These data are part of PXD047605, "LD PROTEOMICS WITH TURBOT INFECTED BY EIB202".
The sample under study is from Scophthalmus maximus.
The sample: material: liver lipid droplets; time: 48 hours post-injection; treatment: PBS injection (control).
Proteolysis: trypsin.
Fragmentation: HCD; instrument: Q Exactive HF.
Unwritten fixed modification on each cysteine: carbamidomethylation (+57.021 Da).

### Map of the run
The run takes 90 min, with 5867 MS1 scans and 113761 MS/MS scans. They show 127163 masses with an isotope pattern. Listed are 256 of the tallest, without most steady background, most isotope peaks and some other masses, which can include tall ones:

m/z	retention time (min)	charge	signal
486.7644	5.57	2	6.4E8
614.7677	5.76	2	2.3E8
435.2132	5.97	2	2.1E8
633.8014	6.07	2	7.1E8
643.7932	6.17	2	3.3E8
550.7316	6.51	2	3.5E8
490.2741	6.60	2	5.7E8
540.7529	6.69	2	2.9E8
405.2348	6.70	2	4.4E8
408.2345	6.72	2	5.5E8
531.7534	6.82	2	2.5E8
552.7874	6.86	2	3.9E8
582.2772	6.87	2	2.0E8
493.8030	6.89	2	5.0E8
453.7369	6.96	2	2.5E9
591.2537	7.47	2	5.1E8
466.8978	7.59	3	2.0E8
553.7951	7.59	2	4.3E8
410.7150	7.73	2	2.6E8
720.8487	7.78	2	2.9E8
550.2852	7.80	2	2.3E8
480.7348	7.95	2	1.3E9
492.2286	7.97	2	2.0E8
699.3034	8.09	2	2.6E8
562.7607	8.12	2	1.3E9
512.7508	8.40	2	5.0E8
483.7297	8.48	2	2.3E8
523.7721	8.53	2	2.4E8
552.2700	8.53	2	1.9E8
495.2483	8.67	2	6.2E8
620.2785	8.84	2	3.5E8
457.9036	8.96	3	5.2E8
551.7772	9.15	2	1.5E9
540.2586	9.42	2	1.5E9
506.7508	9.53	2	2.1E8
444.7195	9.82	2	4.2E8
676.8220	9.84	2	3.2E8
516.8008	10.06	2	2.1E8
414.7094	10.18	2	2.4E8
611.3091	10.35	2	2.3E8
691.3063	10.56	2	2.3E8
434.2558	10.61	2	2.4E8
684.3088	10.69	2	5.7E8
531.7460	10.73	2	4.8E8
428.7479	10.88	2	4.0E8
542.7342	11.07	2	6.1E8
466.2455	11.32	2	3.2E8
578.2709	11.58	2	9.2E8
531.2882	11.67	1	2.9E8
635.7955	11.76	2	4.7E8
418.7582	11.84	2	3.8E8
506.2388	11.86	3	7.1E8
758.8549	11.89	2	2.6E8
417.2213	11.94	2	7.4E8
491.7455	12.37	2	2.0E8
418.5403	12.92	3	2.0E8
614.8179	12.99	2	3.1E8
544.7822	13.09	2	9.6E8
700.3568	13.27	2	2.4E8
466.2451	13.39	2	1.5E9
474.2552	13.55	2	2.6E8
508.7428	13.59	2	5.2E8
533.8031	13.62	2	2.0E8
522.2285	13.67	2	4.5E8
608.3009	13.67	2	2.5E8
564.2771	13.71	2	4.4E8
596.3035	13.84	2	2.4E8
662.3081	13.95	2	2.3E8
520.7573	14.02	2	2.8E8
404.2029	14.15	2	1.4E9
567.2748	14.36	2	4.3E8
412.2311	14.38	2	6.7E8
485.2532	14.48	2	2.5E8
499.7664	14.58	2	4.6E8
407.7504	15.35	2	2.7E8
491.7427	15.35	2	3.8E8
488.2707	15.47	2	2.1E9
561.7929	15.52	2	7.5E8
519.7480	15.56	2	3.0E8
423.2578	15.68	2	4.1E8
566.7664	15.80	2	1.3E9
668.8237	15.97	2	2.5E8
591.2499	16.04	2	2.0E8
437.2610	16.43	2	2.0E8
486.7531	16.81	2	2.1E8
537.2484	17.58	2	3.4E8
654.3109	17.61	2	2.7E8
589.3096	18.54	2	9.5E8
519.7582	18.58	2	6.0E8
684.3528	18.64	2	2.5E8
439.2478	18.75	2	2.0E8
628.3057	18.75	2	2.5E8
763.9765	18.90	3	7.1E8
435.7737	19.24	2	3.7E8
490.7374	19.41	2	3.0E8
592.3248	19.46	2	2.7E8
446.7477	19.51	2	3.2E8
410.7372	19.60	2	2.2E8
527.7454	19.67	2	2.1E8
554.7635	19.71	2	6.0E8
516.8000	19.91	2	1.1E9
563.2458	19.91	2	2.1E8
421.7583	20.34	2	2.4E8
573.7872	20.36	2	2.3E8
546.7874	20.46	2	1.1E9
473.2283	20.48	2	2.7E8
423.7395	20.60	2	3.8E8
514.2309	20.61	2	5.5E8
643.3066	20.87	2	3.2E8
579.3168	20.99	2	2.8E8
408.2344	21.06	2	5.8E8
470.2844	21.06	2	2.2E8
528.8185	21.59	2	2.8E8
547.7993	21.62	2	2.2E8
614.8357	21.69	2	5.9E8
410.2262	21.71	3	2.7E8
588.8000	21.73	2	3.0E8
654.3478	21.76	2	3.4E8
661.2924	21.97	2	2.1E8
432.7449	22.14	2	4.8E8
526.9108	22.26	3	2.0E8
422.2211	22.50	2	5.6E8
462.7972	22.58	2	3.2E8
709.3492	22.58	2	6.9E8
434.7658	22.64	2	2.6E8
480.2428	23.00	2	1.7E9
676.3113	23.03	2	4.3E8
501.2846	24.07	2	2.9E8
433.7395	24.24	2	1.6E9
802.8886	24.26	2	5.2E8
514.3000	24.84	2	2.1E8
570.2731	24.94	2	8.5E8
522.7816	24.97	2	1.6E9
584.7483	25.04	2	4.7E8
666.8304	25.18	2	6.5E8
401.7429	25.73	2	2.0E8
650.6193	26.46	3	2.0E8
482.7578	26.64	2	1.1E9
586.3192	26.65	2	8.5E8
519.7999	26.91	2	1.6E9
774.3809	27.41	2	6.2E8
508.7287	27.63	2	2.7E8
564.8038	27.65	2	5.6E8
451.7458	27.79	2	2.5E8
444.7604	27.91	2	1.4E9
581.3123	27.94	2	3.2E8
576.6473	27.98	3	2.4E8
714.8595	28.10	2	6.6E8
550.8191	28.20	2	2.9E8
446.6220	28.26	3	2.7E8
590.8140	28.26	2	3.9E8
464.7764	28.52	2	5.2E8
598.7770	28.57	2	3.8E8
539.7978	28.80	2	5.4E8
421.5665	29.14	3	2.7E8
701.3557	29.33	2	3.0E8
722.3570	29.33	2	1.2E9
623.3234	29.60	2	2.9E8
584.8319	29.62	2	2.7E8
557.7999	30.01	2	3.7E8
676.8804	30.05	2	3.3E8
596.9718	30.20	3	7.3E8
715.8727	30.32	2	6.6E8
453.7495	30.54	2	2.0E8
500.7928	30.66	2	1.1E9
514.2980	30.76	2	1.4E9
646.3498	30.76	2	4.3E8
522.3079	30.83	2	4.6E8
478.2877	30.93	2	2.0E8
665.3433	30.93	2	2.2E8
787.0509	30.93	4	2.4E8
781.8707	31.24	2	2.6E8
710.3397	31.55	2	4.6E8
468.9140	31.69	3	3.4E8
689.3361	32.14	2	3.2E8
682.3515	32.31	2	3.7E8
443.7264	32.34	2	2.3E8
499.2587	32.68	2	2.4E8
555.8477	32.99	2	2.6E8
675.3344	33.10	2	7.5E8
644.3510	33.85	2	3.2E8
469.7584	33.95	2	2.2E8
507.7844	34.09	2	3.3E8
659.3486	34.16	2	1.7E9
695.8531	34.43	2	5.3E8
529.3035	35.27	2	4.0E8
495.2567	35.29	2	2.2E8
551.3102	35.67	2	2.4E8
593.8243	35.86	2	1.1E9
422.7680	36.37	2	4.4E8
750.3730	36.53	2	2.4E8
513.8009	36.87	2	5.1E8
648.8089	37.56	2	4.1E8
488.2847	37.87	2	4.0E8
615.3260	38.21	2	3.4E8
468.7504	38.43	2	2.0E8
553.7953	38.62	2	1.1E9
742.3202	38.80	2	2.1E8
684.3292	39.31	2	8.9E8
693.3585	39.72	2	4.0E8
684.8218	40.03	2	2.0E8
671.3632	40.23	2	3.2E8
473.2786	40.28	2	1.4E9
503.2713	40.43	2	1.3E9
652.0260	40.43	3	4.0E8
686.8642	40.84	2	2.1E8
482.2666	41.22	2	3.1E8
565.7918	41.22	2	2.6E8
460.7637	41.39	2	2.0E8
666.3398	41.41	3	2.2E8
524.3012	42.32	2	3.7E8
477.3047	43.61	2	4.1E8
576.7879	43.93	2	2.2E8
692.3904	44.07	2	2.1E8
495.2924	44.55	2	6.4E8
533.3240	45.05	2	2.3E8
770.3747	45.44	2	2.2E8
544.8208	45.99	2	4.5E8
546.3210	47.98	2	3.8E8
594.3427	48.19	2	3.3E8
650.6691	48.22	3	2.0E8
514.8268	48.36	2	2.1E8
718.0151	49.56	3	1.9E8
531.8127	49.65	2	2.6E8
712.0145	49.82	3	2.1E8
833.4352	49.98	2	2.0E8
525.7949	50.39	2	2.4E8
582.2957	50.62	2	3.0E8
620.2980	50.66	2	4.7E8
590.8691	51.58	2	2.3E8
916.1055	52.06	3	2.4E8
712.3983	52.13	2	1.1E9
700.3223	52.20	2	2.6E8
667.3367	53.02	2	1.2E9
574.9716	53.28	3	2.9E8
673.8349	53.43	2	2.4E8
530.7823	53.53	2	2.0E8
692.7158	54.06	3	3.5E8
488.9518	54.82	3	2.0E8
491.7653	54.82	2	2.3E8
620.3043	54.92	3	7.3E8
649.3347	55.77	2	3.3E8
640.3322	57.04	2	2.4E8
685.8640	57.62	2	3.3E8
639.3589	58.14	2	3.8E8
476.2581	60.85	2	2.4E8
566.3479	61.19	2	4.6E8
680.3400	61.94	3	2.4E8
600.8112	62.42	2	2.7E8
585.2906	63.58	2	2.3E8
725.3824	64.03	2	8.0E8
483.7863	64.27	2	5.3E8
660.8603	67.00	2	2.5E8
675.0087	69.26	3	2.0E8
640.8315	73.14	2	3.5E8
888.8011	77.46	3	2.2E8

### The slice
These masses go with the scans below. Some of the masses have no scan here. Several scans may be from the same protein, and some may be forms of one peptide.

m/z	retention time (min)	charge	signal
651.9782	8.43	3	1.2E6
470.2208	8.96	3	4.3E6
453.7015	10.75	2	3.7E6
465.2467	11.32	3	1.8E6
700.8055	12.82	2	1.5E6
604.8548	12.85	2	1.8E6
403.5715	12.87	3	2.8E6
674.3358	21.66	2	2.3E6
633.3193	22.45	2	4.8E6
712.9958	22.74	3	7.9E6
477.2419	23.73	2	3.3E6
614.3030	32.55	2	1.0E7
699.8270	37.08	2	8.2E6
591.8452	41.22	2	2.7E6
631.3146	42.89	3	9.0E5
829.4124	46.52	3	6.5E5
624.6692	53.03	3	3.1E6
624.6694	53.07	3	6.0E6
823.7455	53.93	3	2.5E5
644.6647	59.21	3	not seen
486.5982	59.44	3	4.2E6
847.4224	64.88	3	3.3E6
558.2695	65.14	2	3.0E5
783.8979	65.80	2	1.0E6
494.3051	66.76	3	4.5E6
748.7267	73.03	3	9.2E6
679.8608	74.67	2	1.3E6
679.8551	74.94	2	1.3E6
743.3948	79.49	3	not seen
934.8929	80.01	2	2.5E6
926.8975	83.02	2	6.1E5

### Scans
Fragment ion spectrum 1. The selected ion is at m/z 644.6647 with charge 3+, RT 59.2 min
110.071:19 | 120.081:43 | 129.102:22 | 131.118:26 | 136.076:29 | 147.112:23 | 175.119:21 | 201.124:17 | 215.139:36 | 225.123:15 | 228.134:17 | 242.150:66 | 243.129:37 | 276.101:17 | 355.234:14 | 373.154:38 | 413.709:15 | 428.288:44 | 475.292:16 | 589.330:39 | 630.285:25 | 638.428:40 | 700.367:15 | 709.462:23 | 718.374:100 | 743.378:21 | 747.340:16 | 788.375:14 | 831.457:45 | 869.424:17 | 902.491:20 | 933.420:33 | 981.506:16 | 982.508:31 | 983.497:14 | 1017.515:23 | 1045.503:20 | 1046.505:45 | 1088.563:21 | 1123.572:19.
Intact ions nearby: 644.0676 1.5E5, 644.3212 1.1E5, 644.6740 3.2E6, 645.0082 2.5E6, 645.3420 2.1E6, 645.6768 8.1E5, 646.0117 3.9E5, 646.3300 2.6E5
Fragment ions: y1 +K 147.112, y4 +SQL 475.292, y5 +N 589.330, y6 +E 718.374, y7 +L 831.457, y8 +A 902.491, y9 +D 1017.515, y10 +A 1088.563, b2 +LE 243.129, b5 +ICN 630.285, b6 +L 743.378, y1-H2O 129.102, y6-H2O 700.367, b2-H2O 225.123, a2 215.139
Best candidate: LEICNLTADALENSQLK - 99%
Protein: Calpain-1 catalytic subunit (SMAX5B_010621, A0A2U9B0N7)
Probable co-eluting peptide: LFHPVEVTEAVAPIPLAK, 3+, precursor 644.37. Ions: y4 428.288, y6 638.428, y7 709.462, b10 1123.572

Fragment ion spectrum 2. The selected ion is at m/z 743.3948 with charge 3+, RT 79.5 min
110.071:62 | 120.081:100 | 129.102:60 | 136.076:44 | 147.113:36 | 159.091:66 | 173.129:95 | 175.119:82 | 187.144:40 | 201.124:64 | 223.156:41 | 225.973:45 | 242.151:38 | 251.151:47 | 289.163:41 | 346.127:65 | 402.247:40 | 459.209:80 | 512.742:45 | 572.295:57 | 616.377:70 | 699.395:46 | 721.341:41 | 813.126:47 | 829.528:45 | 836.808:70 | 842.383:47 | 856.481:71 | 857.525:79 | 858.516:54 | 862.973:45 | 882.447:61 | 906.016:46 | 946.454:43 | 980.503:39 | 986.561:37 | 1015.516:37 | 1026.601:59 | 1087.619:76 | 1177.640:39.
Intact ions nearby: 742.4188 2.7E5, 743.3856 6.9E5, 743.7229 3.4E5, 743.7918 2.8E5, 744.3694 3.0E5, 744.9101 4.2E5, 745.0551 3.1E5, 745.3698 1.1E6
Fragment ions: y1 +R 175.119, y2 +N 289.163, y3 +L 402.247, y5 +TI 616.377, y7 +LQ 857.525, y8 +E 986.561, y9 +T 1087.619, b2 +QL 242.151, b8 842.383
Best candidate: QLAGPDMEISVTELQTILNR - 90%
Protein: Calpain-1 catalytic subunit (SMAX5B_010621, A0A2U9B0N7)

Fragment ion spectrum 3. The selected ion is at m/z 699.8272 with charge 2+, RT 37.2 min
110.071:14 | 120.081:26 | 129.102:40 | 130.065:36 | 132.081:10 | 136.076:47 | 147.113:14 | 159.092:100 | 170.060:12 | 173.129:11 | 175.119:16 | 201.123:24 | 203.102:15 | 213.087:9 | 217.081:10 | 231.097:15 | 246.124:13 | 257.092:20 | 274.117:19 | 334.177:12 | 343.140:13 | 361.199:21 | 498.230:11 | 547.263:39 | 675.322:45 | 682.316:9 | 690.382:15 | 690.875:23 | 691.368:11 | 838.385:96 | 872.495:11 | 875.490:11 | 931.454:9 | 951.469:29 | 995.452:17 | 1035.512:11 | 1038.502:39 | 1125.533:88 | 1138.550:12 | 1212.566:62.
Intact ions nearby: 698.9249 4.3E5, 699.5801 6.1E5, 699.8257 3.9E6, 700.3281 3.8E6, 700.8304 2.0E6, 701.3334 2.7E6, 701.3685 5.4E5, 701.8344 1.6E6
Fragment ions: y1 +R 175.119, y2 +W 361.199, y4 +GE 547.263, y5 +Q 675.322, y6 +Y 838.385, y7 +L 951.469, y8 +S 1038.502, y9 +S 1125.533, y10 +S 1212.566, b2 +WS 274.117, b3-H2O 343.140, a2 246.124, internal SL-CO 173.129, internal SL 201.123, imm. Y 136.076, imm. W 159.092
Best candidate: WSSSLYQGEWR - 99%
Protein: Calpain-1 catalytic subunit (SMAX5B_010621, A0A2U9B0N7)

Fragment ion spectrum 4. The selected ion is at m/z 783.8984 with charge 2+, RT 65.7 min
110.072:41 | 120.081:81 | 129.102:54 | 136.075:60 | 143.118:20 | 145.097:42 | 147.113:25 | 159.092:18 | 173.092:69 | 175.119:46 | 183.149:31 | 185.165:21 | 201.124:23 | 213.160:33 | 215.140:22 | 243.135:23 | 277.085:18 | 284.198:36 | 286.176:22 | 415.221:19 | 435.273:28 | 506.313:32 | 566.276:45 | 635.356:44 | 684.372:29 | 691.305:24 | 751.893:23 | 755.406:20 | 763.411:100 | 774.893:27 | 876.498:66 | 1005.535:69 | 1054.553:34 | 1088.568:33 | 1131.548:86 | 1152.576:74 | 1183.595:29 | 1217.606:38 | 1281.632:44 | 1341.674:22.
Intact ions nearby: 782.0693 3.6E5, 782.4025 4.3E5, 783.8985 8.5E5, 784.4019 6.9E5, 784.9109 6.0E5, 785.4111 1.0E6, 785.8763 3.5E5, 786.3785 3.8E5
Fragment ions: y1 +R 175.119, y3 +FL 435.273, y4 +A 506.313, y5 +E 635.356, y6 +Q 763.411, y7 +I 876.498, y8 +E 1005.535, y9 +M[Oxidation] 1152.576, y10 +E 1281.632, b2 +TA 173.092, b3 +L 286.176, b4 +E 415.221, b6 +M[Oxidation]E 691.305, a2 145.097, prec-H2O²⁺ 774.893, internal LE-CO 215.140, internal LE 243.135, internal EM[Oxidation] 277.085, imm. F 120.081
Best candidate: TALEM[Oxidation]EIQEAFLR - 99%
Protein: DENN domain-containing protein 4C (dennd4c, A0A8D3BB91)

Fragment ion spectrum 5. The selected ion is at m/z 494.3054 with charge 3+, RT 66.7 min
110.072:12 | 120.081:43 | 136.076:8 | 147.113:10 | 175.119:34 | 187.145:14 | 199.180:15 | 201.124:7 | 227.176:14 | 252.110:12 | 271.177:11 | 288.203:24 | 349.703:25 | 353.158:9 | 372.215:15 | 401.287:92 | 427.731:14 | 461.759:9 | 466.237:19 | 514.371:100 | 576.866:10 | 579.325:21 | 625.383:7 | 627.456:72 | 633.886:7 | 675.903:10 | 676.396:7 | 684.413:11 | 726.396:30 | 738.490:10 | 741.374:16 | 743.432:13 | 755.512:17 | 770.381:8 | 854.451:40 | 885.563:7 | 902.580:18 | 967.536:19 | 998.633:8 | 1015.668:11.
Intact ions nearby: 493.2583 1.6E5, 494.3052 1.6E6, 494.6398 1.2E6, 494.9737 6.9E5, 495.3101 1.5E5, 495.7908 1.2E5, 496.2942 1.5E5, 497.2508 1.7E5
Fragment ions: y1 +R 175.119, y2 +L 288.203, y3 +I 401.287, y4 +I 514.371, y5 +L 627.456, y6 +Q 755.512, y7 +F 902.580, y8 +L 1015.668, y9²⁺ +H 576.866, y10²⁺ +N 633.886, y11²⁺ +T 684.413, b4 466.237, b5 +L 579.325, b6 +F 726.396, b7 +Q 854.451, b7²⁺ 427.731, b8 +L 967.536, y2-NH3 271.177, y6-NH3 738.490, y7-NH3 885.563, y8-NH3 998.633, y11-NH3²⁺ 675.903, a2 187.145, internal LI-CO 199.180, internal LI 227.176, internal NH 252.110, internal TNH 353.158, imm. H 110.072, imm. F 120.081
Best candidate: LTNHLFQLIILR - 99%
Protein: Calpain-1 catalytic subunit (SMAX5B_010621, A0A2U9B0N7)

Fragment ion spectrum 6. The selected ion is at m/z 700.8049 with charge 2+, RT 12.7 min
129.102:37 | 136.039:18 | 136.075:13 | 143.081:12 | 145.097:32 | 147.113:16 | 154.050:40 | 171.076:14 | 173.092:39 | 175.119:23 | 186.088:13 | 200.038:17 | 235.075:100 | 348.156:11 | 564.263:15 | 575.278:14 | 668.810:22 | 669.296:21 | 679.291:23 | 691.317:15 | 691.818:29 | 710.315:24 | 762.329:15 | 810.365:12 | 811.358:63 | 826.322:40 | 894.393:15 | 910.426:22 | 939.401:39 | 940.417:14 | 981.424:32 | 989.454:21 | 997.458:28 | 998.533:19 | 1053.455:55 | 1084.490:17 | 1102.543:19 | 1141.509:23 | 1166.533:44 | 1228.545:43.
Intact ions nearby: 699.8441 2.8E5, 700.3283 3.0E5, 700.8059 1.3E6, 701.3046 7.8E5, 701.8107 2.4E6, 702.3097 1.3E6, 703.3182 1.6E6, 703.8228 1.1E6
Fragment ions: y1 +K 147.113, y6 564.263, y7 +D 679.291, y8 +M[Oxidation] 826.322, y9 +L 939.401, y10 +N 1053.455, y11 +I 1166.533, b2 +SM[Oxidation] 235.075, b3 +I 348.156, b5 +NL 575.278, y1-H2O 129.102, y8-CH4SO 762.329, y10-CH4SO 989.454, y11-CH4SO 1102.543, b2-CH4SO 171.076
Best candidate: SM[Oxidation]INLM[Oxidation]DTDGSGK - 99%
Protein: Calpain-1 catalytic subunit (SMAX5B_010621, A0A2U9B0N7)

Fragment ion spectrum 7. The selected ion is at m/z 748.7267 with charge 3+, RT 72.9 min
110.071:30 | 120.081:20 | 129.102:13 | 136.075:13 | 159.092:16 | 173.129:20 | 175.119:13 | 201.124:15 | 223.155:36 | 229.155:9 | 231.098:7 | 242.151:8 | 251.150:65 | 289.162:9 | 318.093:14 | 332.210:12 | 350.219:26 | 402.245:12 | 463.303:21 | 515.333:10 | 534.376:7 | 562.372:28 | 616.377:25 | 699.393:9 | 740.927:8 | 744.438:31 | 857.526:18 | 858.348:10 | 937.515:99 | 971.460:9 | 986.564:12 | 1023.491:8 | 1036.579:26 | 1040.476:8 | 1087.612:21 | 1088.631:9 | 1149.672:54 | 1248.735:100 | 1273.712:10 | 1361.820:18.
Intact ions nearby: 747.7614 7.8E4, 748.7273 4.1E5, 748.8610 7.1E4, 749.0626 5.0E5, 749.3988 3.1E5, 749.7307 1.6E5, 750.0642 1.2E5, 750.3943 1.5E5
Relative to scan 2, this peptide measures about 16.00 Da heavier. Recurring here: scan 2's b2, y1, y2, y3, y5, y7, y8 and y9.
Fragment ions: y1 +R 175.119, y2 +N 289.162, y3 +L 402.245, y4 +I 515.333, y5 +T 616.377, y6 +Q 744.438, y7 +L 857.526, y8 +E 986.564, y9 +T 1087.612, y11 +SV 1273.712, b2 +QL 242.151, b9 971.460, b10-H2O 1040.476
Best candidate: QLAGPDM[Oxidation]EISVTELQTILNR - 99%
Protein: Calpain-1 catalytic subunit (SMAX5B_010621, A0A2U9B0N7)

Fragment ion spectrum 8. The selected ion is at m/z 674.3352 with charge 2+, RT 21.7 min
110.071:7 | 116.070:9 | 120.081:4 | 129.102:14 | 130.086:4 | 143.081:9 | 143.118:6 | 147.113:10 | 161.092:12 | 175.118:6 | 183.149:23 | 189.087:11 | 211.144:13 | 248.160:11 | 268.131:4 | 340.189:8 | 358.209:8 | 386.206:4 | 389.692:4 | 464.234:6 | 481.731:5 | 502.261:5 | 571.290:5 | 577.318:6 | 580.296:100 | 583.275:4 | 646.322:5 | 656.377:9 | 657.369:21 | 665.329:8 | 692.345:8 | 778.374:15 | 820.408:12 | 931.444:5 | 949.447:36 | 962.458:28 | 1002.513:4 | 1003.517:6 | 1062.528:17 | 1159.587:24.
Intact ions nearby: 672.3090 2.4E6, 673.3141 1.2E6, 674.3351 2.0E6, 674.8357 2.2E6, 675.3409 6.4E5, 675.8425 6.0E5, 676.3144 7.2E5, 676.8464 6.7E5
Fragment ions: y1 +K 147.113, y2 +T 248.160, y4 +SE 464.234, y5 +L 577.318, y6 +D 692.345, y7 +Q 820.408, y8 +E 949.447, y9 +L 1062.528, y10 +P 1159.587, y10²⁺ 580.296, b2 +ST 189.087, y1-H2O 129.102, y1-NH3 130.086, y8-H2O 931.444, y10-H2O²⁺ 571.290, b3-H2O 268.131, a2 161.092, prec-H2O²⁺ 665.329, internal PL-CO 183.149, internal PL 211.144, internal PLE 340.189, internal PLEQD 583.275
Best candidate: STPLEQDLSETK - 99%
Protein: DENN domain-containing protein 4C (dennd4c, A0A8D3BB91)

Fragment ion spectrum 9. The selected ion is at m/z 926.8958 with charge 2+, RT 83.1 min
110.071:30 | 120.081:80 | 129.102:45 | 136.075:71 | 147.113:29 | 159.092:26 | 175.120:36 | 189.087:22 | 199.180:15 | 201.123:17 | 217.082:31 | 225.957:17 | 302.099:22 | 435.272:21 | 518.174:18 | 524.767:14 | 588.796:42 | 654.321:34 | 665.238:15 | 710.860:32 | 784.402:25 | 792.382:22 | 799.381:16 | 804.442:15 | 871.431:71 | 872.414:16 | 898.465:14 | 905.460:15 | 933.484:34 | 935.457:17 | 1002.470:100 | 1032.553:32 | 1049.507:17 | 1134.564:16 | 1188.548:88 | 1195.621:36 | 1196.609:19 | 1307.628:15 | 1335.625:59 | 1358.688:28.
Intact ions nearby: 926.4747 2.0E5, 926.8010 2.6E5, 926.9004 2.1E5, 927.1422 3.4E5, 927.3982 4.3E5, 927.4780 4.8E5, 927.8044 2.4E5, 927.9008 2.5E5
Fragment ions: y1 +R 175.120, y3 +FL 435.272, y6 +FSD 784.402, y7 +S 871.431, y8 +M 1002.470, y9 +W 1188.548, y10 +F 1335.625, b2 +SE 217.082, b5 +DGE 518.174, b6 +F 665.238, a2 189.087, internal EDG 302.099, imm. F 120.081, imm. W 159.092
Best candidate: SEDGEFWMSFSDFLR - 99%
Protein: Calpain-1 catalytic subunit (SMAX5B_010621, A0A2U9B0N7)
Probable co-eluting peptide: KFDFIHM[Oxidation]IQMLYYVENLTDTIK, 3+, precursor 926.81. Ions: y1 147.113, y7 804.442, y8 933.484, y9 1032.553, y10 1195.621, b10 1307.628, y11 1358.688

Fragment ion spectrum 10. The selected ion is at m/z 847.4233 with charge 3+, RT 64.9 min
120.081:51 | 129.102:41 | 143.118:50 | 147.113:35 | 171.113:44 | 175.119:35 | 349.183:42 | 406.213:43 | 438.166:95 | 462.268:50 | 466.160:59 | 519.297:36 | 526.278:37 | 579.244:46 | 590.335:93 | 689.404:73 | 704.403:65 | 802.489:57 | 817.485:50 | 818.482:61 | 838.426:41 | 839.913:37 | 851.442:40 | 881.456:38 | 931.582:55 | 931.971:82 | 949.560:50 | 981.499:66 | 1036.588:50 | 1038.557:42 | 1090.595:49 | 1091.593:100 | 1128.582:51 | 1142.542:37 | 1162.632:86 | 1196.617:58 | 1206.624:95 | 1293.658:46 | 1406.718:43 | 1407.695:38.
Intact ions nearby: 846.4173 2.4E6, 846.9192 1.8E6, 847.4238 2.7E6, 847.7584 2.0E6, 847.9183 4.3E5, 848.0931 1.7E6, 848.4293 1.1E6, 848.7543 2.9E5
Fragment ions: y1 +K 147.113, y3 +MQ 406.213, y4 +L 519.297, y5 +A 590.335, y6 +V 689.404, y7 +L 802.489, y8 +F 949.560, y9 +S 1036.588, y10 +C 1196.617, b11 1128.582, y1-H2O 129.102, imm. F 120.081
Best candidate: IALQHPDAPGQSECSFLVALMQK - 90%
Protein: Calpain-1 catalytic subunit (SMAX5B_010621, A0A2U9B0N7)

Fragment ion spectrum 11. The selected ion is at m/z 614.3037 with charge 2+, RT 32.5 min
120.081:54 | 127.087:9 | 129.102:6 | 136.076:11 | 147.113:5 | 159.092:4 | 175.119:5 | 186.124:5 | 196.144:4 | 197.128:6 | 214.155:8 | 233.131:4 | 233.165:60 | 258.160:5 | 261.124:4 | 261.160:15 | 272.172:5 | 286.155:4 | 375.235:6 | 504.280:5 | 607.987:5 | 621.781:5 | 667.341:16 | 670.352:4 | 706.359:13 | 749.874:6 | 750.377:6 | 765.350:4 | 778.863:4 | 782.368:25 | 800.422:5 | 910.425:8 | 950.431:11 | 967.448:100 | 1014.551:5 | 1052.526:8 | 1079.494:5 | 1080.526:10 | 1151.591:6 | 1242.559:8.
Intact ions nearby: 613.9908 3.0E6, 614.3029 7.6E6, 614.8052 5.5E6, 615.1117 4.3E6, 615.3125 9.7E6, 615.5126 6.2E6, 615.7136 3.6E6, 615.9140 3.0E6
Fragment ions: y1 +R 175.119, y3 +SL 375.235, y4 +E 504.280, y5 +Y 667.341, y6 +D 782.368, y7 +Q 910.425, y8 +G 967.448, y9 +L 1080.526, b2 +FL 261.160, a2 233.165, imm. F 120.081, imm. Y 136.076
Best candidate: FLGQDYESLR - 99%
Protein: Calpain-1 catalytic subunit (SMAX5B_010621, A0A2U9B0N7)

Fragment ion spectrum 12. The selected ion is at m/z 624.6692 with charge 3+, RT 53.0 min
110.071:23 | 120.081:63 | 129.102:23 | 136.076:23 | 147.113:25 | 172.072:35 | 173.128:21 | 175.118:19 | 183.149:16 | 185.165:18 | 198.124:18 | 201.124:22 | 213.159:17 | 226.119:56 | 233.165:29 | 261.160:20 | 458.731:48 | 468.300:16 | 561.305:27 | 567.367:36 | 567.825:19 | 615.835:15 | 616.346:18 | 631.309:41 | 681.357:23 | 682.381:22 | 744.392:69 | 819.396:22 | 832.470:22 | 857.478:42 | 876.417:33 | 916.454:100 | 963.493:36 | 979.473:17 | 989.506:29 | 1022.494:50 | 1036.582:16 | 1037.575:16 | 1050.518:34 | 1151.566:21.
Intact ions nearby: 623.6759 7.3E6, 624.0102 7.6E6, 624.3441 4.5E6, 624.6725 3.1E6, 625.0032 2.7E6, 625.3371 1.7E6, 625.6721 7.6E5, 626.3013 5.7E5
Fragment ions: y1 +K 147.113, y7 819.396, y8 +P 916.454, y8²⁺ 458.731, b6 631.309, b7 +I 744.392, b8 +I 857.478, y1-H2O 129.102, a2 183.149, internal PAG 226.119, imm. H 110.071, imm. F 120.081, imm. Y 136.076
Best candidate: LPAGEYIIVPSTFEAHK - 90%
Protein: Calpain-1 catalytic subunit (SMAX5B_010621, A0A2U9B0N7)

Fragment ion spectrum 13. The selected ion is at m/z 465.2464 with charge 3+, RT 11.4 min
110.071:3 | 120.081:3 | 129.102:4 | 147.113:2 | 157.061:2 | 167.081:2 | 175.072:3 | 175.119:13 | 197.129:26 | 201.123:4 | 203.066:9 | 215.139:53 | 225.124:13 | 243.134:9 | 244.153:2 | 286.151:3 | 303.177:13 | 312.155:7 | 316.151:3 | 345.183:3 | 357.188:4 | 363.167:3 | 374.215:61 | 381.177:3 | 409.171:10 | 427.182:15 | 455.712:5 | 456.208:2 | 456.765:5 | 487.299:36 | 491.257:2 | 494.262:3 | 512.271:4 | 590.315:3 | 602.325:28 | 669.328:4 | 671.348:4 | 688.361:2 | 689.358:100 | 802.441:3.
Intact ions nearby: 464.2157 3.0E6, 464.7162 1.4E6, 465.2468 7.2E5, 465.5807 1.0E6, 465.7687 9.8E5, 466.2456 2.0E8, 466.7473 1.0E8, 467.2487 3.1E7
Fragment ions: y1 +R 175.119, y5 491.257, imm. H 110.071, imm. F 120.081
Best candidate: KEFFLTHASSAR - 60%
Protein: Calpain-1 catalytic subunit (SMAX5B_010621, A0A2U9B0N7), if the peptide is right
Probable co-eluting peptide: ELSDIAQR, 2+, precursor 466.25. Ions: b2 243.134, y2 303.177, y3 374.215, y4 487.299, y5 602.325, y6 689.358, y7 802.441

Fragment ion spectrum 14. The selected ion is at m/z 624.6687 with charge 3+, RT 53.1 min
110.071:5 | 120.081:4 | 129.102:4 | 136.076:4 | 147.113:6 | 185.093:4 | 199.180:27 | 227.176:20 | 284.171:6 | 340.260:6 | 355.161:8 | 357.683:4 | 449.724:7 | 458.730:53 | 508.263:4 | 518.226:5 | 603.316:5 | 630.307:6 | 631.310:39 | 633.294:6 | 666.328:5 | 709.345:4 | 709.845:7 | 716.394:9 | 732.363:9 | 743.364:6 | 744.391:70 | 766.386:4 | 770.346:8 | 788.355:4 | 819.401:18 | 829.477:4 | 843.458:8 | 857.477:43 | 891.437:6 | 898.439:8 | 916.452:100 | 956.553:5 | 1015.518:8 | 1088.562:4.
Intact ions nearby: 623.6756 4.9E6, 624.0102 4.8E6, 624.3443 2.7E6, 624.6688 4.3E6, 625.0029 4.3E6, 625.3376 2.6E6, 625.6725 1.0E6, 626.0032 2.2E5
Same precursor as scan 12 and at about the same time. Shared peaks include scan 12's b6, b7, b8, y1, y7, y8 and y8²⁺.
Fragment ions: y1 +K 147.113, y2 +H 284.171, y6 732.363, y7 +S 819.401, y8 +P 916.452, y8²⁺ 458.730, y9 +V 1015.518, y9²⁺ 508.263, b6 631.310, b7 +I 744.391, b8 +I 857.477, b9 +V 956.553, y1-H2O 129.102, y6-H2O²⁺ 357.683, y8-H2O 898.439, y8-H2O²⁺ 449.724, a6 603.316, a7 716.394, a8 829.477, internal PS 185.093, internal II-CO 199.180, internal II 227.176, internal PAGE 355.161, internal PAGEY 518.226, imm. H 110.071, imm. F 120.081, imm. Y 136.076
Best candidate: LPAGEYIIVPSTFEAHK - 99%
Protein: Calpain-1 catalytic subunit (SMAX5B_010621, A0A2U9B0N7)

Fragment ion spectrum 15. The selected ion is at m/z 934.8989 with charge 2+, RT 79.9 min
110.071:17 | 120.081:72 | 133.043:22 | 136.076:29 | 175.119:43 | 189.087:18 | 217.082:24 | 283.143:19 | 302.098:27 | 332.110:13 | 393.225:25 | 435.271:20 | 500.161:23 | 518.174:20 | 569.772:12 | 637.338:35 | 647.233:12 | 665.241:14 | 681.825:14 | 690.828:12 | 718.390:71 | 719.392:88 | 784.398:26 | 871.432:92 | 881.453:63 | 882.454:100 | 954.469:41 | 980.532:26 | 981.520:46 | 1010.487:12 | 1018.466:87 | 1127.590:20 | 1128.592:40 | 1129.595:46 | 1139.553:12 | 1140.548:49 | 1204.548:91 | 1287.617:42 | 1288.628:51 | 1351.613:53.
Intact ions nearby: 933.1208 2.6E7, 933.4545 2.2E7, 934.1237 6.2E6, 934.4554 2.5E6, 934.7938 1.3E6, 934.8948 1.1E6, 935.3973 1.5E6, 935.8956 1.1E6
Compared with scan 9, this peptide measures about 16.01 Da heavier. Shared peaks include that scan's b2, b5, b6, y1, y3, y6 and y7. Shifted by that mass: scan 9's y8 to 1018.466, y9 to 1204.548, y10 to 1351.613.
Fragment ions: y1 +R 175.119, y3 +FL 435.271, y6 +FSD 784.398, y7 +S 871.432, y8 +M[Oxidation] 1018.466, y9 +W 1204.548, y10 +F 1351.613, b2 +SE 217.082, b3 +D 332.110, b5 +GE 518.174, b6 +F 665.241, y8-CH4SO 954.469, y9-CH4SO 1140.548, y10-CH4SO 1287.617, b5-H2O 500.161, b6-H2O 647.233, a2 189.087, internal EDG 302.098, imm. F 120.081, y10-CH4SO 13C 1288.628
Best candidate: SEDGEFWM[Oxidation]SFSDFLR - 90%
Protein: Calpain-1 catalytic subunit (SMAX5B_010621, A0A2U9B0N7)

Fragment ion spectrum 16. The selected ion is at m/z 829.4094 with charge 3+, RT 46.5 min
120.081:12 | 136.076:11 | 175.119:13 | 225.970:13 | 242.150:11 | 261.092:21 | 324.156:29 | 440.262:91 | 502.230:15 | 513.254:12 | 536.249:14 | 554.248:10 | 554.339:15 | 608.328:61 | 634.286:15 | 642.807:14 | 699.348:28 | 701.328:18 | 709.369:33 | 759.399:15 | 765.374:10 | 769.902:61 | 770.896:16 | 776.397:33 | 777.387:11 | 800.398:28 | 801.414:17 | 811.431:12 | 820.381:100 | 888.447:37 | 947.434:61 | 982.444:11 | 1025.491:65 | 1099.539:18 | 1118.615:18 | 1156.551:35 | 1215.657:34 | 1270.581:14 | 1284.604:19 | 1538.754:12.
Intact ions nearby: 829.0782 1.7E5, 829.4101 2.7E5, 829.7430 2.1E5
Fragment ions: y1 +R 175.119, y4 +PAP 440.262, y7 +GPD 709.369, y11 1118.615, y12 +P 1215.657, y12²⁺ 608.328, y15²⁺ +PPE 769.902, b6 701.328, b7 +V 800.398, b8 +M[Oxidation] 947.434, b11 +PPE 1270.581, b5-H2O 536.249, internal PPE 324.156, imm. F 120.081
Best candidate: SEHTVFVM[Oxidation]PPEPPVNVGPDPAPR isolated at M+1 - 90%
Protein: DENN domain-containing protein 4C (dennd4c, A0A8D3BB91)

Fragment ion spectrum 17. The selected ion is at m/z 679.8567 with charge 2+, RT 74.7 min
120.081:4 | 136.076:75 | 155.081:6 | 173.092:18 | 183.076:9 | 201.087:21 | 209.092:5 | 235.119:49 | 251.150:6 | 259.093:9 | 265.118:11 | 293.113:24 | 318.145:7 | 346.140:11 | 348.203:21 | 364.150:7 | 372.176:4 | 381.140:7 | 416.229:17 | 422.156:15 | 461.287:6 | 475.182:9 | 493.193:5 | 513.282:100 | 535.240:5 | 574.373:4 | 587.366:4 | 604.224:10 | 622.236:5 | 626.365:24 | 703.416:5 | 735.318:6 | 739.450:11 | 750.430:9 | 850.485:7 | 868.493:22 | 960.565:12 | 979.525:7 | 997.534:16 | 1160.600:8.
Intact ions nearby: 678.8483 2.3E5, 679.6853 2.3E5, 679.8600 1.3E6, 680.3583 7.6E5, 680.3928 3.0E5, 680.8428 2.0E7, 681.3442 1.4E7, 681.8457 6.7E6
Fragment ions: y4 587.366, y5 +Y 750.430, y7 +PL 960.565, b2-H2O 209.092, b4-H2O 381.140, imm. Y 136.076
Best candidate: EPGDPLYLLWR - 90%
Protein: DENN domain-containing protein 4C (dennd4c, A0A8D3BB91)

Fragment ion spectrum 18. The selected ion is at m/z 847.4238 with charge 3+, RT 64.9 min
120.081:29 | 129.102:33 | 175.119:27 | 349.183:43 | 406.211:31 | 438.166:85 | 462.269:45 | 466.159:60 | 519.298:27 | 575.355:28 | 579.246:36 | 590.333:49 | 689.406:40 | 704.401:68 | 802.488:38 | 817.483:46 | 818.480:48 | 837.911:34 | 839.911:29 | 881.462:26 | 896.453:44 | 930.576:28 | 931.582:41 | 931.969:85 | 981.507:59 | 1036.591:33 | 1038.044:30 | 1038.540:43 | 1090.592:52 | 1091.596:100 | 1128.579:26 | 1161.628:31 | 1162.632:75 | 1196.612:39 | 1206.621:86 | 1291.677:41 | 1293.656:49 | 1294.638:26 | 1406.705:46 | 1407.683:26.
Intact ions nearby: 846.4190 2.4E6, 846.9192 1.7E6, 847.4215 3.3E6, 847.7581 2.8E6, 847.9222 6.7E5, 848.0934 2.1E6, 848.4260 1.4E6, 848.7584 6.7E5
The same precursor as scan 10 and at about the same time. Shared peaks include scan 10's b11, y3, y4, y5, y6, y7, y9 and y10.
Fragment ions: y3 +MQK 406.211, y4 +L 519.298, y5 +A 590.333, y6 +V 689.406, y7 +L 802.488, y9 +SF 1036.591, y10 +C 1196.612, b11 1128.579, y1-H2O 129.102, imm. F 120.081
Best candidate: IALQHPDAPGQSECSFLVALMQK - 90%
Protein: Calpain-1 catalytic subunit (SMAX5B_010621, A0A2U9B0N7)
Probable co-eluting peptide: GAGTDEACLIEILSSR, 2+, precursor 846.42. Ions: y1 175.119, y3 349.183, y4 462.269, y5 575.355, y7 817.483, y9 1090.592, y10 1161.628

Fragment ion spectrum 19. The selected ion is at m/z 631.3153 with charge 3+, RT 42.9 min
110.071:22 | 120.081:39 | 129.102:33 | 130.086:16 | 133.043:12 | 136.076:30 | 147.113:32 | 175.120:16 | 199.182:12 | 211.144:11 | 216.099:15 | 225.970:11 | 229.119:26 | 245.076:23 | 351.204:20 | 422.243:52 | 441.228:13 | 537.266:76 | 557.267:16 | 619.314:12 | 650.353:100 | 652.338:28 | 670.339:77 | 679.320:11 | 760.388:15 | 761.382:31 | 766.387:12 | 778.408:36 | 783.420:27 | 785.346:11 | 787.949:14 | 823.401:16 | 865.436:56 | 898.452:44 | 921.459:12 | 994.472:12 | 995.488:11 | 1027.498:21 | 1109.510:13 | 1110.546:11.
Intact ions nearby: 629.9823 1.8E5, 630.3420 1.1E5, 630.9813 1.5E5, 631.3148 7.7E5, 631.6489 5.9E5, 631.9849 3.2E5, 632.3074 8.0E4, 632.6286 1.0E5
Fragment ions: y1 +K 147.113, y3 +GF 351.204, y4 +A 422.243, y5 +D 537.266, y6 +I 650.353, y7 +Q 778.408, y8 +S 865.436, y9 +E 994.472, y10 +D 1109.510, b2 +LP 211.144, b4 +TE 441.228, b6 +TQ 670.339, b7 +L 783.420, b8 +D 898.452, b9 +E 1027.498, y1-H2O 129.102, y1-NH3 130.086, y7-H2O 760.388, y7-NH3 761.382, b6-H2O 652.338, b7-NH3 766.387, internal SQ 216.099, internal LD 229.119, internal DE 245.076, imm. F 120.081
Best candidate: LPTETQLDESQIDAGFK - 98%
Protein: Calpain-1 catalytic subunit (SMAX5B_010621, A0A2U9B0N7)

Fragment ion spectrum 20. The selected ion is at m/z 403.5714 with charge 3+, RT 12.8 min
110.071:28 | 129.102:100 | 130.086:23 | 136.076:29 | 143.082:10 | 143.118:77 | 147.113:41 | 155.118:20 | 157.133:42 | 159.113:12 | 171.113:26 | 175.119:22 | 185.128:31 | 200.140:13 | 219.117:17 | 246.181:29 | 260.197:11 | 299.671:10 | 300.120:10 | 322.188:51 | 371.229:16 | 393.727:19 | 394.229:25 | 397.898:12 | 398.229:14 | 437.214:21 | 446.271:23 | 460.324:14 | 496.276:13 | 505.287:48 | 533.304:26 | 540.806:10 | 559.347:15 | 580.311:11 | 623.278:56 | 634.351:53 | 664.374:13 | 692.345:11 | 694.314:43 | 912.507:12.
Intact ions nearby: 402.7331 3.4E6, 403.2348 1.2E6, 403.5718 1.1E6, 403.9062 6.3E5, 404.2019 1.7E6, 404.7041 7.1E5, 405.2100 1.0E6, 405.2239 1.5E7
Fragment ions: y1 +K 147.113, y2 +I 260.197, y8 912.507, y9²⁺ +P 505.287, y10²⁺ +A 540.806, b2 +KA 200.140, y1-H2O 129.102, y1-NH3 130.086, prec-NH3³⁺ 397.898, imm. H 110.071, prec-NH3³⁺ 13C 398.229
Best candidate: KAPSDLHSIIK - 99%
Protein: Calpain-1 catalytic subunit (SMAX5B_010621, A0A2U9B0N7)

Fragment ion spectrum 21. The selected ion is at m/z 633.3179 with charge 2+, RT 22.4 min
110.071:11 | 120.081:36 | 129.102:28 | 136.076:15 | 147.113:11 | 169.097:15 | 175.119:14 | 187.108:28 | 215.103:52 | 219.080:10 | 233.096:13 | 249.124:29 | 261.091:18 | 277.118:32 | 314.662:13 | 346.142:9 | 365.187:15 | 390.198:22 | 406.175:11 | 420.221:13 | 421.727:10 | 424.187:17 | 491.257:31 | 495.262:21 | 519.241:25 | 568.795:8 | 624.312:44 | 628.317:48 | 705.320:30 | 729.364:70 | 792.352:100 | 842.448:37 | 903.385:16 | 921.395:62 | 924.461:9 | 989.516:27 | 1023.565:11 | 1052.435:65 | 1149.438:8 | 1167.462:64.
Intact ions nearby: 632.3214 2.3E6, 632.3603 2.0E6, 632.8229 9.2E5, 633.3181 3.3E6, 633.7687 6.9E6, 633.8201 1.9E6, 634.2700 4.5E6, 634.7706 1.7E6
Fragment ions: y1 +R 175.119, y4 +SSA 420.221, y5 +A 491.257, y6 +H 628.317, y6²⁺ 314.662, y7 +T 729.364, y7²⁺ 365.187, y8 +L 842.448, y8²⁺ 421.727, y9 +F 989.516, y9²⁺ 495.262, y10²⁺ +F 568.795, b2 +EF 277.118, b3 +F 424.187, b3-H2O 406.175, a2 249.124, prec-H2O²⁺ 624.312, imm. H 110.071, imm. F 120.081
Best candidate: EFFLTHASSAR - 99%
Protein: Calpain-1 catalytic subunit (SMAX5B_010621, A0A2U9B0N7)
Probable co-eluting peptide: VDMESWENEK, 2+, precursor 633.77. Ions: y1 147.113, b2 215.103, b3 346.142, y3 390.198, y4 519.241, y5 705.320, y6 792.352, y7 921.395, y8 1052.435, y9 1167.462

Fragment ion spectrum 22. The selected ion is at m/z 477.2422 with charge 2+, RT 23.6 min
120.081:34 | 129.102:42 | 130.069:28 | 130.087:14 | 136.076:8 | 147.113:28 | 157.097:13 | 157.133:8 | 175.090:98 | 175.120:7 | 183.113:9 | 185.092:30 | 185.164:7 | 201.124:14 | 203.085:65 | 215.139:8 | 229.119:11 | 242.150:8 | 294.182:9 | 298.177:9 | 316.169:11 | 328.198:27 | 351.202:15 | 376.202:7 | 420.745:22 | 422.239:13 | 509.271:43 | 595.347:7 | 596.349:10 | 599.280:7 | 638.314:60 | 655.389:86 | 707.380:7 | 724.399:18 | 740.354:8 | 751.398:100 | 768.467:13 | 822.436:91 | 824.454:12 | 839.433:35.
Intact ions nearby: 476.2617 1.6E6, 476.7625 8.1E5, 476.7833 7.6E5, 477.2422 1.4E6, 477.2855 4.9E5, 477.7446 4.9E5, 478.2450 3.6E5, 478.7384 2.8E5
Fragment ions: y1 +K 147.113, y2 +F 294.182, y3 +G 351.202, y4 +A 422.239, y5 +S 509.271, y6 +E 638.314, y7 +L 751.398, y7²⁺ 376.202, y8 +A 822.436, b2 +MA 203.085, b3 +L 316.169, y1-H2O 129.102, y1-NH3 130.087, a2 175.090, imm. F 120.081
Best candidate: MALESAGFK - 99%
Protein: Calpain-1 catalytic subunit (SMAX5B_010621, A0A2U9B0N7)

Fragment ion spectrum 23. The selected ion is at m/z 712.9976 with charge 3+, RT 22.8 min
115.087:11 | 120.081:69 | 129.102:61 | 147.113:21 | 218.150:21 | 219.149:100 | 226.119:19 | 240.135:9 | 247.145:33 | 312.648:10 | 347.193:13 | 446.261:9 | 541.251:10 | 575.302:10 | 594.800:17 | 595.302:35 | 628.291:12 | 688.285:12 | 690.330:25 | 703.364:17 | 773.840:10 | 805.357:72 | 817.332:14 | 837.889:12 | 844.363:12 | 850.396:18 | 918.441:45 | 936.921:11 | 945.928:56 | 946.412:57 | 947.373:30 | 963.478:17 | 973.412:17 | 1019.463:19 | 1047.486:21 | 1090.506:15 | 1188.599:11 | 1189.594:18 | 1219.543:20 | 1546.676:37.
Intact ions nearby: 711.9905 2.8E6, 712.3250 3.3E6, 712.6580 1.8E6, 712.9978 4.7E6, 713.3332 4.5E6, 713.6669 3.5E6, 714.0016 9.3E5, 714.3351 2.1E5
Fragment ions: y1 +K 147.113, y2 +A 218.150, y3 +E 347.193, y4 +V 446.261, y5 +E 575.302, y6 +D 690.330, y7 +D 805.357, y8 +L 918.441, y9 +E 1047.486, y14 1546.676, y14²⁺ 773.840, y15²⁺ +K 837.889, y17²⁺ +SE 945.928, y18²⁺ +F 1019.463, b2 +VF 247.145, b10 1090.506, b11 +E 1219.543, y1-H2O 129.102, y17-H2O²⁺ 936.921, a2 219.149, imm. F 120.081
Best candidate: VFSEKPADSEELDDEVEAK - 99%
Protein: Calpain-1 catalytic subunit (SMAX5B_010621, A0A2U9B0N7)
Probable co-eluting peptide: GGHFAAM[Oxidation]EEPQLM[Oxidation]AEDIQK, 3+, precursor 711.99. Ions: b6 541.251, b7 688.285, y6 703.364, b8 817.332, y7 850.396, y8 963.478, y10 1188.599

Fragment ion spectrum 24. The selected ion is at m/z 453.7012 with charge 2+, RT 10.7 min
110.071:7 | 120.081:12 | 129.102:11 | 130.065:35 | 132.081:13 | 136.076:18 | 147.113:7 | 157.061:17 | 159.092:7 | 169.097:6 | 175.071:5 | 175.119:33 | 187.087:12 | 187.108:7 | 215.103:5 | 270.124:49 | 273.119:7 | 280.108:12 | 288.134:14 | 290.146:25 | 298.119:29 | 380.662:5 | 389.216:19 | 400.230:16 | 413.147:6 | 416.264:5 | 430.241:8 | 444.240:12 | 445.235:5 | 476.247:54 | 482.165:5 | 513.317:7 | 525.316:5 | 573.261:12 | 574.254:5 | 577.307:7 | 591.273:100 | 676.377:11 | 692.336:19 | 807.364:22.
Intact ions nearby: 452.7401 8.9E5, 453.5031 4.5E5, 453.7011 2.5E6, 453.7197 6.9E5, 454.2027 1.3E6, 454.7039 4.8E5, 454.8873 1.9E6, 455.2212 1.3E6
Fragment ions: y1 +R 175.119, y2 +D 290.146, y3 +V 389.216, y4 +S 476.247, y5 +D 591.273, y2-NH3 273.119, y5-H2O 573.261, b2-H2O 298.119, b3-H2O 413.147, a2 288.134, internal SV-H2O 169.097, internal SV 187.108, internal VD 215.103, imm. W 159.092
Best candidate: EWDSVDR - 99%
Protein: Calpain-1 catalytic subunit (SMAX5B_010621, A0A2U9B0N7)

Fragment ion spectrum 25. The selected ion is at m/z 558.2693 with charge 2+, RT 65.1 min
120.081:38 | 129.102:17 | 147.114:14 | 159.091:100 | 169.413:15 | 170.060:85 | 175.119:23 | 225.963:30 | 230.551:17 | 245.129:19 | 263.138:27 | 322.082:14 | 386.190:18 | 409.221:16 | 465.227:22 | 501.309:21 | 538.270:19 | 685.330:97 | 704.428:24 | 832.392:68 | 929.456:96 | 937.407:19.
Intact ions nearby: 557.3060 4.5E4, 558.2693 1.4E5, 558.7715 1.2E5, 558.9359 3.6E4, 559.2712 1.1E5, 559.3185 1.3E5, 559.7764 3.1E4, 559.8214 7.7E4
Fragment ions: y1 +R 175.119, y3 +SF 409.221, y4 +E 538.270, y5 +F 685.330, y6 +F 832.392, y7 +P 929.456, y7²⁺ 465.227, internal PF 245.129, imm. F 120.081, imm. W 159.091
Best candidate: WPFFESFR - 99%
Protein: DENN domain-containing protein 4C (dennd4c, A0A8D3BB91)

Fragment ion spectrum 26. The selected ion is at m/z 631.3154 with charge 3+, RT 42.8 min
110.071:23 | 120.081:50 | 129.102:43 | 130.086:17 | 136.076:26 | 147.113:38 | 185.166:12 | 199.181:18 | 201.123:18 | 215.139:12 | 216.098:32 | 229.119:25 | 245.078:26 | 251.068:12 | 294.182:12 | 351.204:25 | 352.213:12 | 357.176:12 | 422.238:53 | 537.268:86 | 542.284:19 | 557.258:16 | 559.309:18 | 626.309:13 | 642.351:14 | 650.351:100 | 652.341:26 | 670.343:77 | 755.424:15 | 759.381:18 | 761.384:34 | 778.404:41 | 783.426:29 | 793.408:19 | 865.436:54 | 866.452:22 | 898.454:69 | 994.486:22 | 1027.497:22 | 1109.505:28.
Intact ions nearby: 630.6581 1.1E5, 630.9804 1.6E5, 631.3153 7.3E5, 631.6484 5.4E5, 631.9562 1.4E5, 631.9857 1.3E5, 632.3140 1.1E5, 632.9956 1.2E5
The same precursor as scan 19 and at about the same time. The peaks in common include that scan's y3, y4, y5, y6, y7, y8, y9 and y10.
Fragment ions: y1 +K 147.113, y2 +F 294.182, y3 +G 351.204, y4 +A 422.238, y5 +D 537.268, y6 +I 650.351, y7 +Q 778.404, y8 +S 865.436, y9 +E 994.486, y10 +D 1109.505, b5 542.284, b6 +Q 670.343, b7 +L 783.426, b8 +D 898.454, b9 +E 1027.497, y1-H2O 129.102, y1-NH3 130.086, y7-NH3 761.384, a6 642.351, internal LD-CO 201.123, internal SQ 216.098, internal LD 229.119, internal DE 245.078, internal QLD 357.176, internal PTETQ 557.258, imm. F 120.081
Best candidate: LPTETQLDESQIDAGFK - 98%
Protein: Calpain-1 catalytic subunit (SMAX5B_010621, A0A2U9B0N7)

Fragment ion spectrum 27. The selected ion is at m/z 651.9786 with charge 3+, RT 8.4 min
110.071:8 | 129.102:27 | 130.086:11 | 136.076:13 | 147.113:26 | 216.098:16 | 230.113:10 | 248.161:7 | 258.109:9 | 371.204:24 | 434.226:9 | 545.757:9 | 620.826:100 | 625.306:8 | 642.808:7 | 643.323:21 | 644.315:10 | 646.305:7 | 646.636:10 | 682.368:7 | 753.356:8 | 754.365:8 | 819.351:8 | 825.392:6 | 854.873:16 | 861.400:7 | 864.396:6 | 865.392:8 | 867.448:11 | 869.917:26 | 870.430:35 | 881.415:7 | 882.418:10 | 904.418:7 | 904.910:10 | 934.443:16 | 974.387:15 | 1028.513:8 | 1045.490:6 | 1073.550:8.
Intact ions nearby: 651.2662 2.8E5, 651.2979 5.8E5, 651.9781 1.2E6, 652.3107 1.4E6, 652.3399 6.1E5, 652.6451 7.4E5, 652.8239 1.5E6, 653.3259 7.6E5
Fragment ions: y1 +K 147.113, y6 682.368, y8 +GQ 867.448, y8²⁺ 434.226, y15²⁺ 869.917, b2 +SQ 216.098, b8 974.387, b14²⁺ 819.351, b15²⁺ +A 854.873, b16²⁺ +V 904.418, y1-H2O 129.102, y1-NH3 130.086, y15-NH3²⁺ 861.400, prec-NH3³⁺ 646.305, imm. H 110.071, prec-NH3³⁺ 13C 646.636
Best candidate: SQWDRDEGLGQNHNAVK - 90%
Protein: Calpain-1 catalytic subunit (SMAX5B_010621, A0A2U9B0N7)

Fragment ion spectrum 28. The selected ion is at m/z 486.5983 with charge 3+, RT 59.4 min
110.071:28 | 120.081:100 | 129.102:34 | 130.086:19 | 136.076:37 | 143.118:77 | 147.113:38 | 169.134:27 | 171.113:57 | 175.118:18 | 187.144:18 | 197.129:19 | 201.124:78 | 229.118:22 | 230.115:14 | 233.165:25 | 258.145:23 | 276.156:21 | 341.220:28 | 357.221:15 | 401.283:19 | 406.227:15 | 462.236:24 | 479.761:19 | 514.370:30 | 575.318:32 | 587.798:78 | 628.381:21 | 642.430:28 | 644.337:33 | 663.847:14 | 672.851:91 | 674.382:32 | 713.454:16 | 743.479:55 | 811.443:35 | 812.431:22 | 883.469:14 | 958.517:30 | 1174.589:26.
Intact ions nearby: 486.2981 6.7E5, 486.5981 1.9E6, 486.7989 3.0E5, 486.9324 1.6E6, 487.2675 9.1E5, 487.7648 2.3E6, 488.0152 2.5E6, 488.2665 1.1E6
Fragment ions: y1 +K 147.113, y2 +E 276.156, y3 +W 462.236, y4 +L 575.318, y5 +V 674.382, y6 +H 811.443, y6²⁺ 406.227, y7 +F 958.517, y7²⁺ 479.761, y9 +SE 1174.589, y9²⁺ 587.798, y10²⁺ +L 644.337, y11²⁺ +G 672.851, b2 +LG 171.113, b8 883.469, y1-H2O 129.102, y1-NH3 130.086, y2-H2O 258.145, y11-H2O²⁺ 663.847, a2 143.118, internal LS 201.124, imm. H 110.071, imm. F 120.081
Best candidate: LGLSEFHVLWEK - 99%
Protein: Calpain-1 catalytic subunit (SMAX5B_010621, A0A2U9B0N7)

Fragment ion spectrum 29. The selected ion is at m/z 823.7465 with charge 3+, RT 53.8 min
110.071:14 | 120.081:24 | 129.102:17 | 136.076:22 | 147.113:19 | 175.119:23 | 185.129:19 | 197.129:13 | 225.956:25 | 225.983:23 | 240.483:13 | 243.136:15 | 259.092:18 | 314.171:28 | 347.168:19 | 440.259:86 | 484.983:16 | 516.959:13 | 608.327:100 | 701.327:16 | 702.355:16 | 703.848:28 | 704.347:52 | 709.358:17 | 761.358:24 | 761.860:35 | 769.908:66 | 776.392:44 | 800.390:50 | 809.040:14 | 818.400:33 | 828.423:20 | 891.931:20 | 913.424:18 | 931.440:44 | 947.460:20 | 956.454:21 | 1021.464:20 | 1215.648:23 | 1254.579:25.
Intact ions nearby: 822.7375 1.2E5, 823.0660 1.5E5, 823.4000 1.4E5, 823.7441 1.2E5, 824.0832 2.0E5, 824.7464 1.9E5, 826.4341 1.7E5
Fragment ions: y1 +R 175.119, y4 +PAP 440.259, y7 +GPD 709.358, y12 1215.648, y12²⁺ 608.327, y15²⁺ +PPE 769.908, b6 701.327, b7 +V 800.390, b8 +M 931.440, b11 +PPE 1254.579, b8-H2O 913.424, internal PV 197.129, imm. H 110.071, imm. F 120.081
Best candidate: SEHTVFVMPPEPPVNVGPDPAPR - 90%
Protein: DENN domain-containing protein 4C (dennd4c, A0A8D3BB91)

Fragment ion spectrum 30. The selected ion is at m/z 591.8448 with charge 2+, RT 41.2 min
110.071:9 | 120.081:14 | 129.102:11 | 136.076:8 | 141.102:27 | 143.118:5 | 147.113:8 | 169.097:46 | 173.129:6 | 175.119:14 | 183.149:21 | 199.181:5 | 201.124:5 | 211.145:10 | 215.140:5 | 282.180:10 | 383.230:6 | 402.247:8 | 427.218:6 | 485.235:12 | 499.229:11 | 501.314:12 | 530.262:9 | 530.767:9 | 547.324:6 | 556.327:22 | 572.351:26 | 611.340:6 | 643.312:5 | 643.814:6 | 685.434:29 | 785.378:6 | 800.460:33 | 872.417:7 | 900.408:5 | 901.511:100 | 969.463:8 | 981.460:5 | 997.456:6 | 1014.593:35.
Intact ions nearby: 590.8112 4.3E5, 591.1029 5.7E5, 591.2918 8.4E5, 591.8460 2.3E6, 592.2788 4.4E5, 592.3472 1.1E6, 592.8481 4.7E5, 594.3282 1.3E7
Fragment ions: y1 +R 175.119, y3 +IN 402.247, y4 +V 501.314, y5 +A 572.351, y6 +L 685.434, y7 +D 800.460, y8 +T 901.511, y9 +I 1014.593, y10²⁺ +P 556.327, b2 +AP 169.097, b3 +I 282.180, b4 +T 383.230, b6 +DL 611.340, y10-H2O²⁺ 547.324, a2 141.102, internal PI-CO 183.149, internal PI 211.145, internal IT 215.140, internal PITD 427.218
Best candidate: APITDLAVINR - 99%
Protein: DENN domain-containing protein 4C (dennd4c, A0A8D3BB91)

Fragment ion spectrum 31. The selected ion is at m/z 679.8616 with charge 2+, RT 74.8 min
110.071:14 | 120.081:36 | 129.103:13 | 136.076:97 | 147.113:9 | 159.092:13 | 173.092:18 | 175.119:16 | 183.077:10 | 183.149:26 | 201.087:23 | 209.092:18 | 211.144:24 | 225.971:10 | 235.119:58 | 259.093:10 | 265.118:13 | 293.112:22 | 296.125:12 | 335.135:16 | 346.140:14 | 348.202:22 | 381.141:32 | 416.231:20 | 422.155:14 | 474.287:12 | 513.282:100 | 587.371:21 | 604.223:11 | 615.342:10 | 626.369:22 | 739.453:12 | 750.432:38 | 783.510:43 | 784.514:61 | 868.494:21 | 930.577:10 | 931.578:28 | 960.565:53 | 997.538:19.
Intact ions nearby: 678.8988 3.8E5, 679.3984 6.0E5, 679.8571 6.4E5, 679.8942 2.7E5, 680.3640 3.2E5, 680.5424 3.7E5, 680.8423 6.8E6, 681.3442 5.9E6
Same precursor as scan 17 and at about the same time. The peaks in common include scan 17's y4, y5 and y7.
Fragment ions: y1 +R 175.119, y3 +LW 474.287, y4 +L 587.371, y5 +Y 750.432, y7 +PL 960.565, y10²⁺ +PGD 615.342, b2-H2O 209.092, b4-H2O 381.141, imm. Y 136.076, imm. W 159.092
Best candidate: EPGDPLYLLWR - 99%
Protein: DENN domain-containing protein 4C (dennd4c, A0A8D3BB91)

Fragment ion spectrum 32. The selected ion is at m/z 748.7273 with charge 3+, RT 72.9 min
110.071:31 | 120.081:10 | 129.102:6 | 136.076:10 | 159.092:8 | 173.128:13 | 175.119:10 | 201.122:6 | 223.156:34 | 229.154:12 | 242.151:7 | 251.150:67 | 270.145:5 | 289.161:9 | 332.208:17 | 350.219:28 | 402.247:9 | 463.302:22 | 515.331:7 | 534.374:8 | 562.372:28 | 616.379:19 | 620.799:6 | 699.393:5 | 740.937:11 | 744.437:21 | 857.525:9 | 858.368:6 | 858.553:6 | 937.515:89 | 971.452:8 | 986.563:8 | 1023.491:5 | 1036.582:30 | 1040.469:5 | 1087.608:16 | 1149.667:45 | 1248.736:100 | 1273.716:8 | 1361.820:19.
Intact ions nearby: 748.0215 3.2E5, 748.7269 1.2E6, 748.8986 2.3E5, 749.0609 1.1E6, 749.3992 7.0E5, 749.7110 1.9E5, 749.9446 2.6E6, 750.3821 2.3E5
Same precursor as scan 7 and at about the same time. The peaks in common include scan 7's y3, y4, y5, y6, y7, y8, y9 and y11.
Fragment ions: y1 +R 175.119, y2 +N 289.161, y3 +L 402.247, y4 +I 515.331, y5 +T 616.379, y6 +Q 744.437, y7 +L 857.525, y8 +E 986.563, y9 +T 1087.608, y11 +SV 1273.716, b2 +QL 242.151, b8 858.368, b9 +I 971.452, b10-H2O 1040.469
Best candidate: QLAGPDM[Oxidation]EISVTELQTILNR - 90%
Protein: Calpain-1 catalytic subunit (SMAX5B_010621, A0A2U9B0N7)

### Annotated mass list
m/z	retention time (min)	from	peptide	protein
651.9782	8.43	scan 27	SQWDRDEGLGQNHNAVK	Calpain-1 catalytic subunit (A0A2U9B0N7)
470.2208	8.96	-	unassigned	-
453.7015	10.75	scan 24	EWDSVDR	Calpain-1 catalytic subunit (A0A2U9B0N7)
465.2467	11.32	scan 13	KEFFLTHASSAR (uncertain)	Calpain-1 catalytic subunit (A0A2U9B0N7), if the peptide is right
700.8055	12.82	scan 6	SM[Oxidation]INLM[Oxidation]DTDGSGK	Calpain-1 catalytic subunit (A0A2U9B0N7)
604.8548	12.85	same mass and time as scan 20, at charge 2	KAPSDLHSIIK	Calpain-1 catalytic subunit (A0A2U9B0N7)
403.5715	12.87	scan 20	KAPSDLHSIIK	Calpain-1 catalytic subunit (A0A2U9B0N7)
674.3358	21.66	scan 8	STPLEQDLSETK	dennd4c
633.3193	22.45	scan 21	EFFLTHASSAR	Calpain-1 catalytic subunit (A0A2U9B0N7)
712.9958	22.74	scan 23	VFSEKPADSEELDDEVEAK	Calpain-1 catalytic subunit (A0A2U9B0N7)
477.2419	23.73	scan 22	MALESAGFK	Calpain-1 catalytic subunit (A0A2U9B0N7)
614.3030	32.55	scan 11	FLGQDYESLR	Calpain-1 catalytic subunit (A0A2U9B0N7)
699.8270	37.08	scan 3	WSSSLYQGEWR	Calpain-1 catalytic subunit (A0A2U9B0N7)
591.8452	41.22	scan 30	APITDLAVINR	dennd4c
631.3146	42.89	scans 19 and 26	LPTETQLDESQIDAGFK	Calpain-1 catalytic subunit (A0A2U9B0N7)
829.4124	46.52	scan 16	SEHTVFVM[Oxidation]PPEPPVNVGPDPAPR isolated at M+1	dennd4c
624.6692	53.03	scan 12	LPAGEYIIVPSTFEAHK	Calpain-1 catalytic subunit (A0A2U9B0N7)
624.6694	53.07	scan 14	LPAGEYIIVPSTFEAHK	Calpain-1 catalytic subunit (A0A2U9B0N7)
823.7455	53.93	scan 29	SEHTVFVMPPEPPVNVGPDPAPR	dennd4c
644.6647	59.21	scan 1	LEICNLTADALENSQLK	Calpain-1 catalytic subunit (A0A2U9B0N7)
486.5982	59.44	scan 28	LGLSEFHVLWEK	Calpain-1 catalytic subunit (A0A2U9B0N7)
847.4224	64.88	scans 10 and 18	IALQHPDAPGQSECSFLVALMQK	Calpain-1 catalytic subunit (A0A2U9B0N7)
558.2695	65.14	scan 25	WPFFESFR	dennd4c
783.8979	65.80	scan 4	TALEM[Oxidation]EIQEAFLR	dennd4c
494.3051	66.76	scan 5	LTNHLFQLIILR	Calpain-1 catalytic subunit (A0A2U9B0N7)
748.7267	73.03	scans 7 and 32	QLAGPDM[Oxidation]EISVTELQTILNR	Calpain-1 catalytic subunit (A0A2U9B0N7)
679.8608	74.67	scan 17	EPGDPLYLLWR	dennd4c
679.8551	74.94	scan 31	EPGDPLYLLWR	dennd4c
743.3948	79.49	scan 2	QLAGPDMEISVTELQTILNR	Calpain-1 catalytic subunit (A0A2U9B0N7)
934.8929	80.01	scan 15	SEDGEFWM[Oxidation]SFSDFLR	Calpain-1 catalytic subunit (A0A2U9B0N7)
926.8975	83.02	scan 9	SEDGEFWMSFSDFLR	Calpain-1 catalytic subunit (A0A2U9B0N7)

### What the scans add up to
- Scans 1, 2, 3, 5, 6, 7, 9, 10, 11, 12, 14, 15, 18, 19, 20, 21, 22, 23, 24, 26, 27, 28 and 32: 17 peptides of Calpain-1 catalytic subunit (SMAX5B_010621, A0A2U9B0N7). These scans cover residues 52-78, 261-271, 345-351, 361-375, 380-396, 398-408, 431-453, 490-500, 516-532, 540-575, 580-599, 619-643 and 669-689 of its 775 residues. Scan 13 may belong here too.
- Scans 4, 8, 16, 17, 25, 29, 30 and 31: 6 peptides of DENN domain-containing protein 4C (dennd4c, A0A8D3BB91). These scans cover residues 90-101, 107-117, 385-392, 624-636, 752-774 and 1861-1871 of its 1992 residues.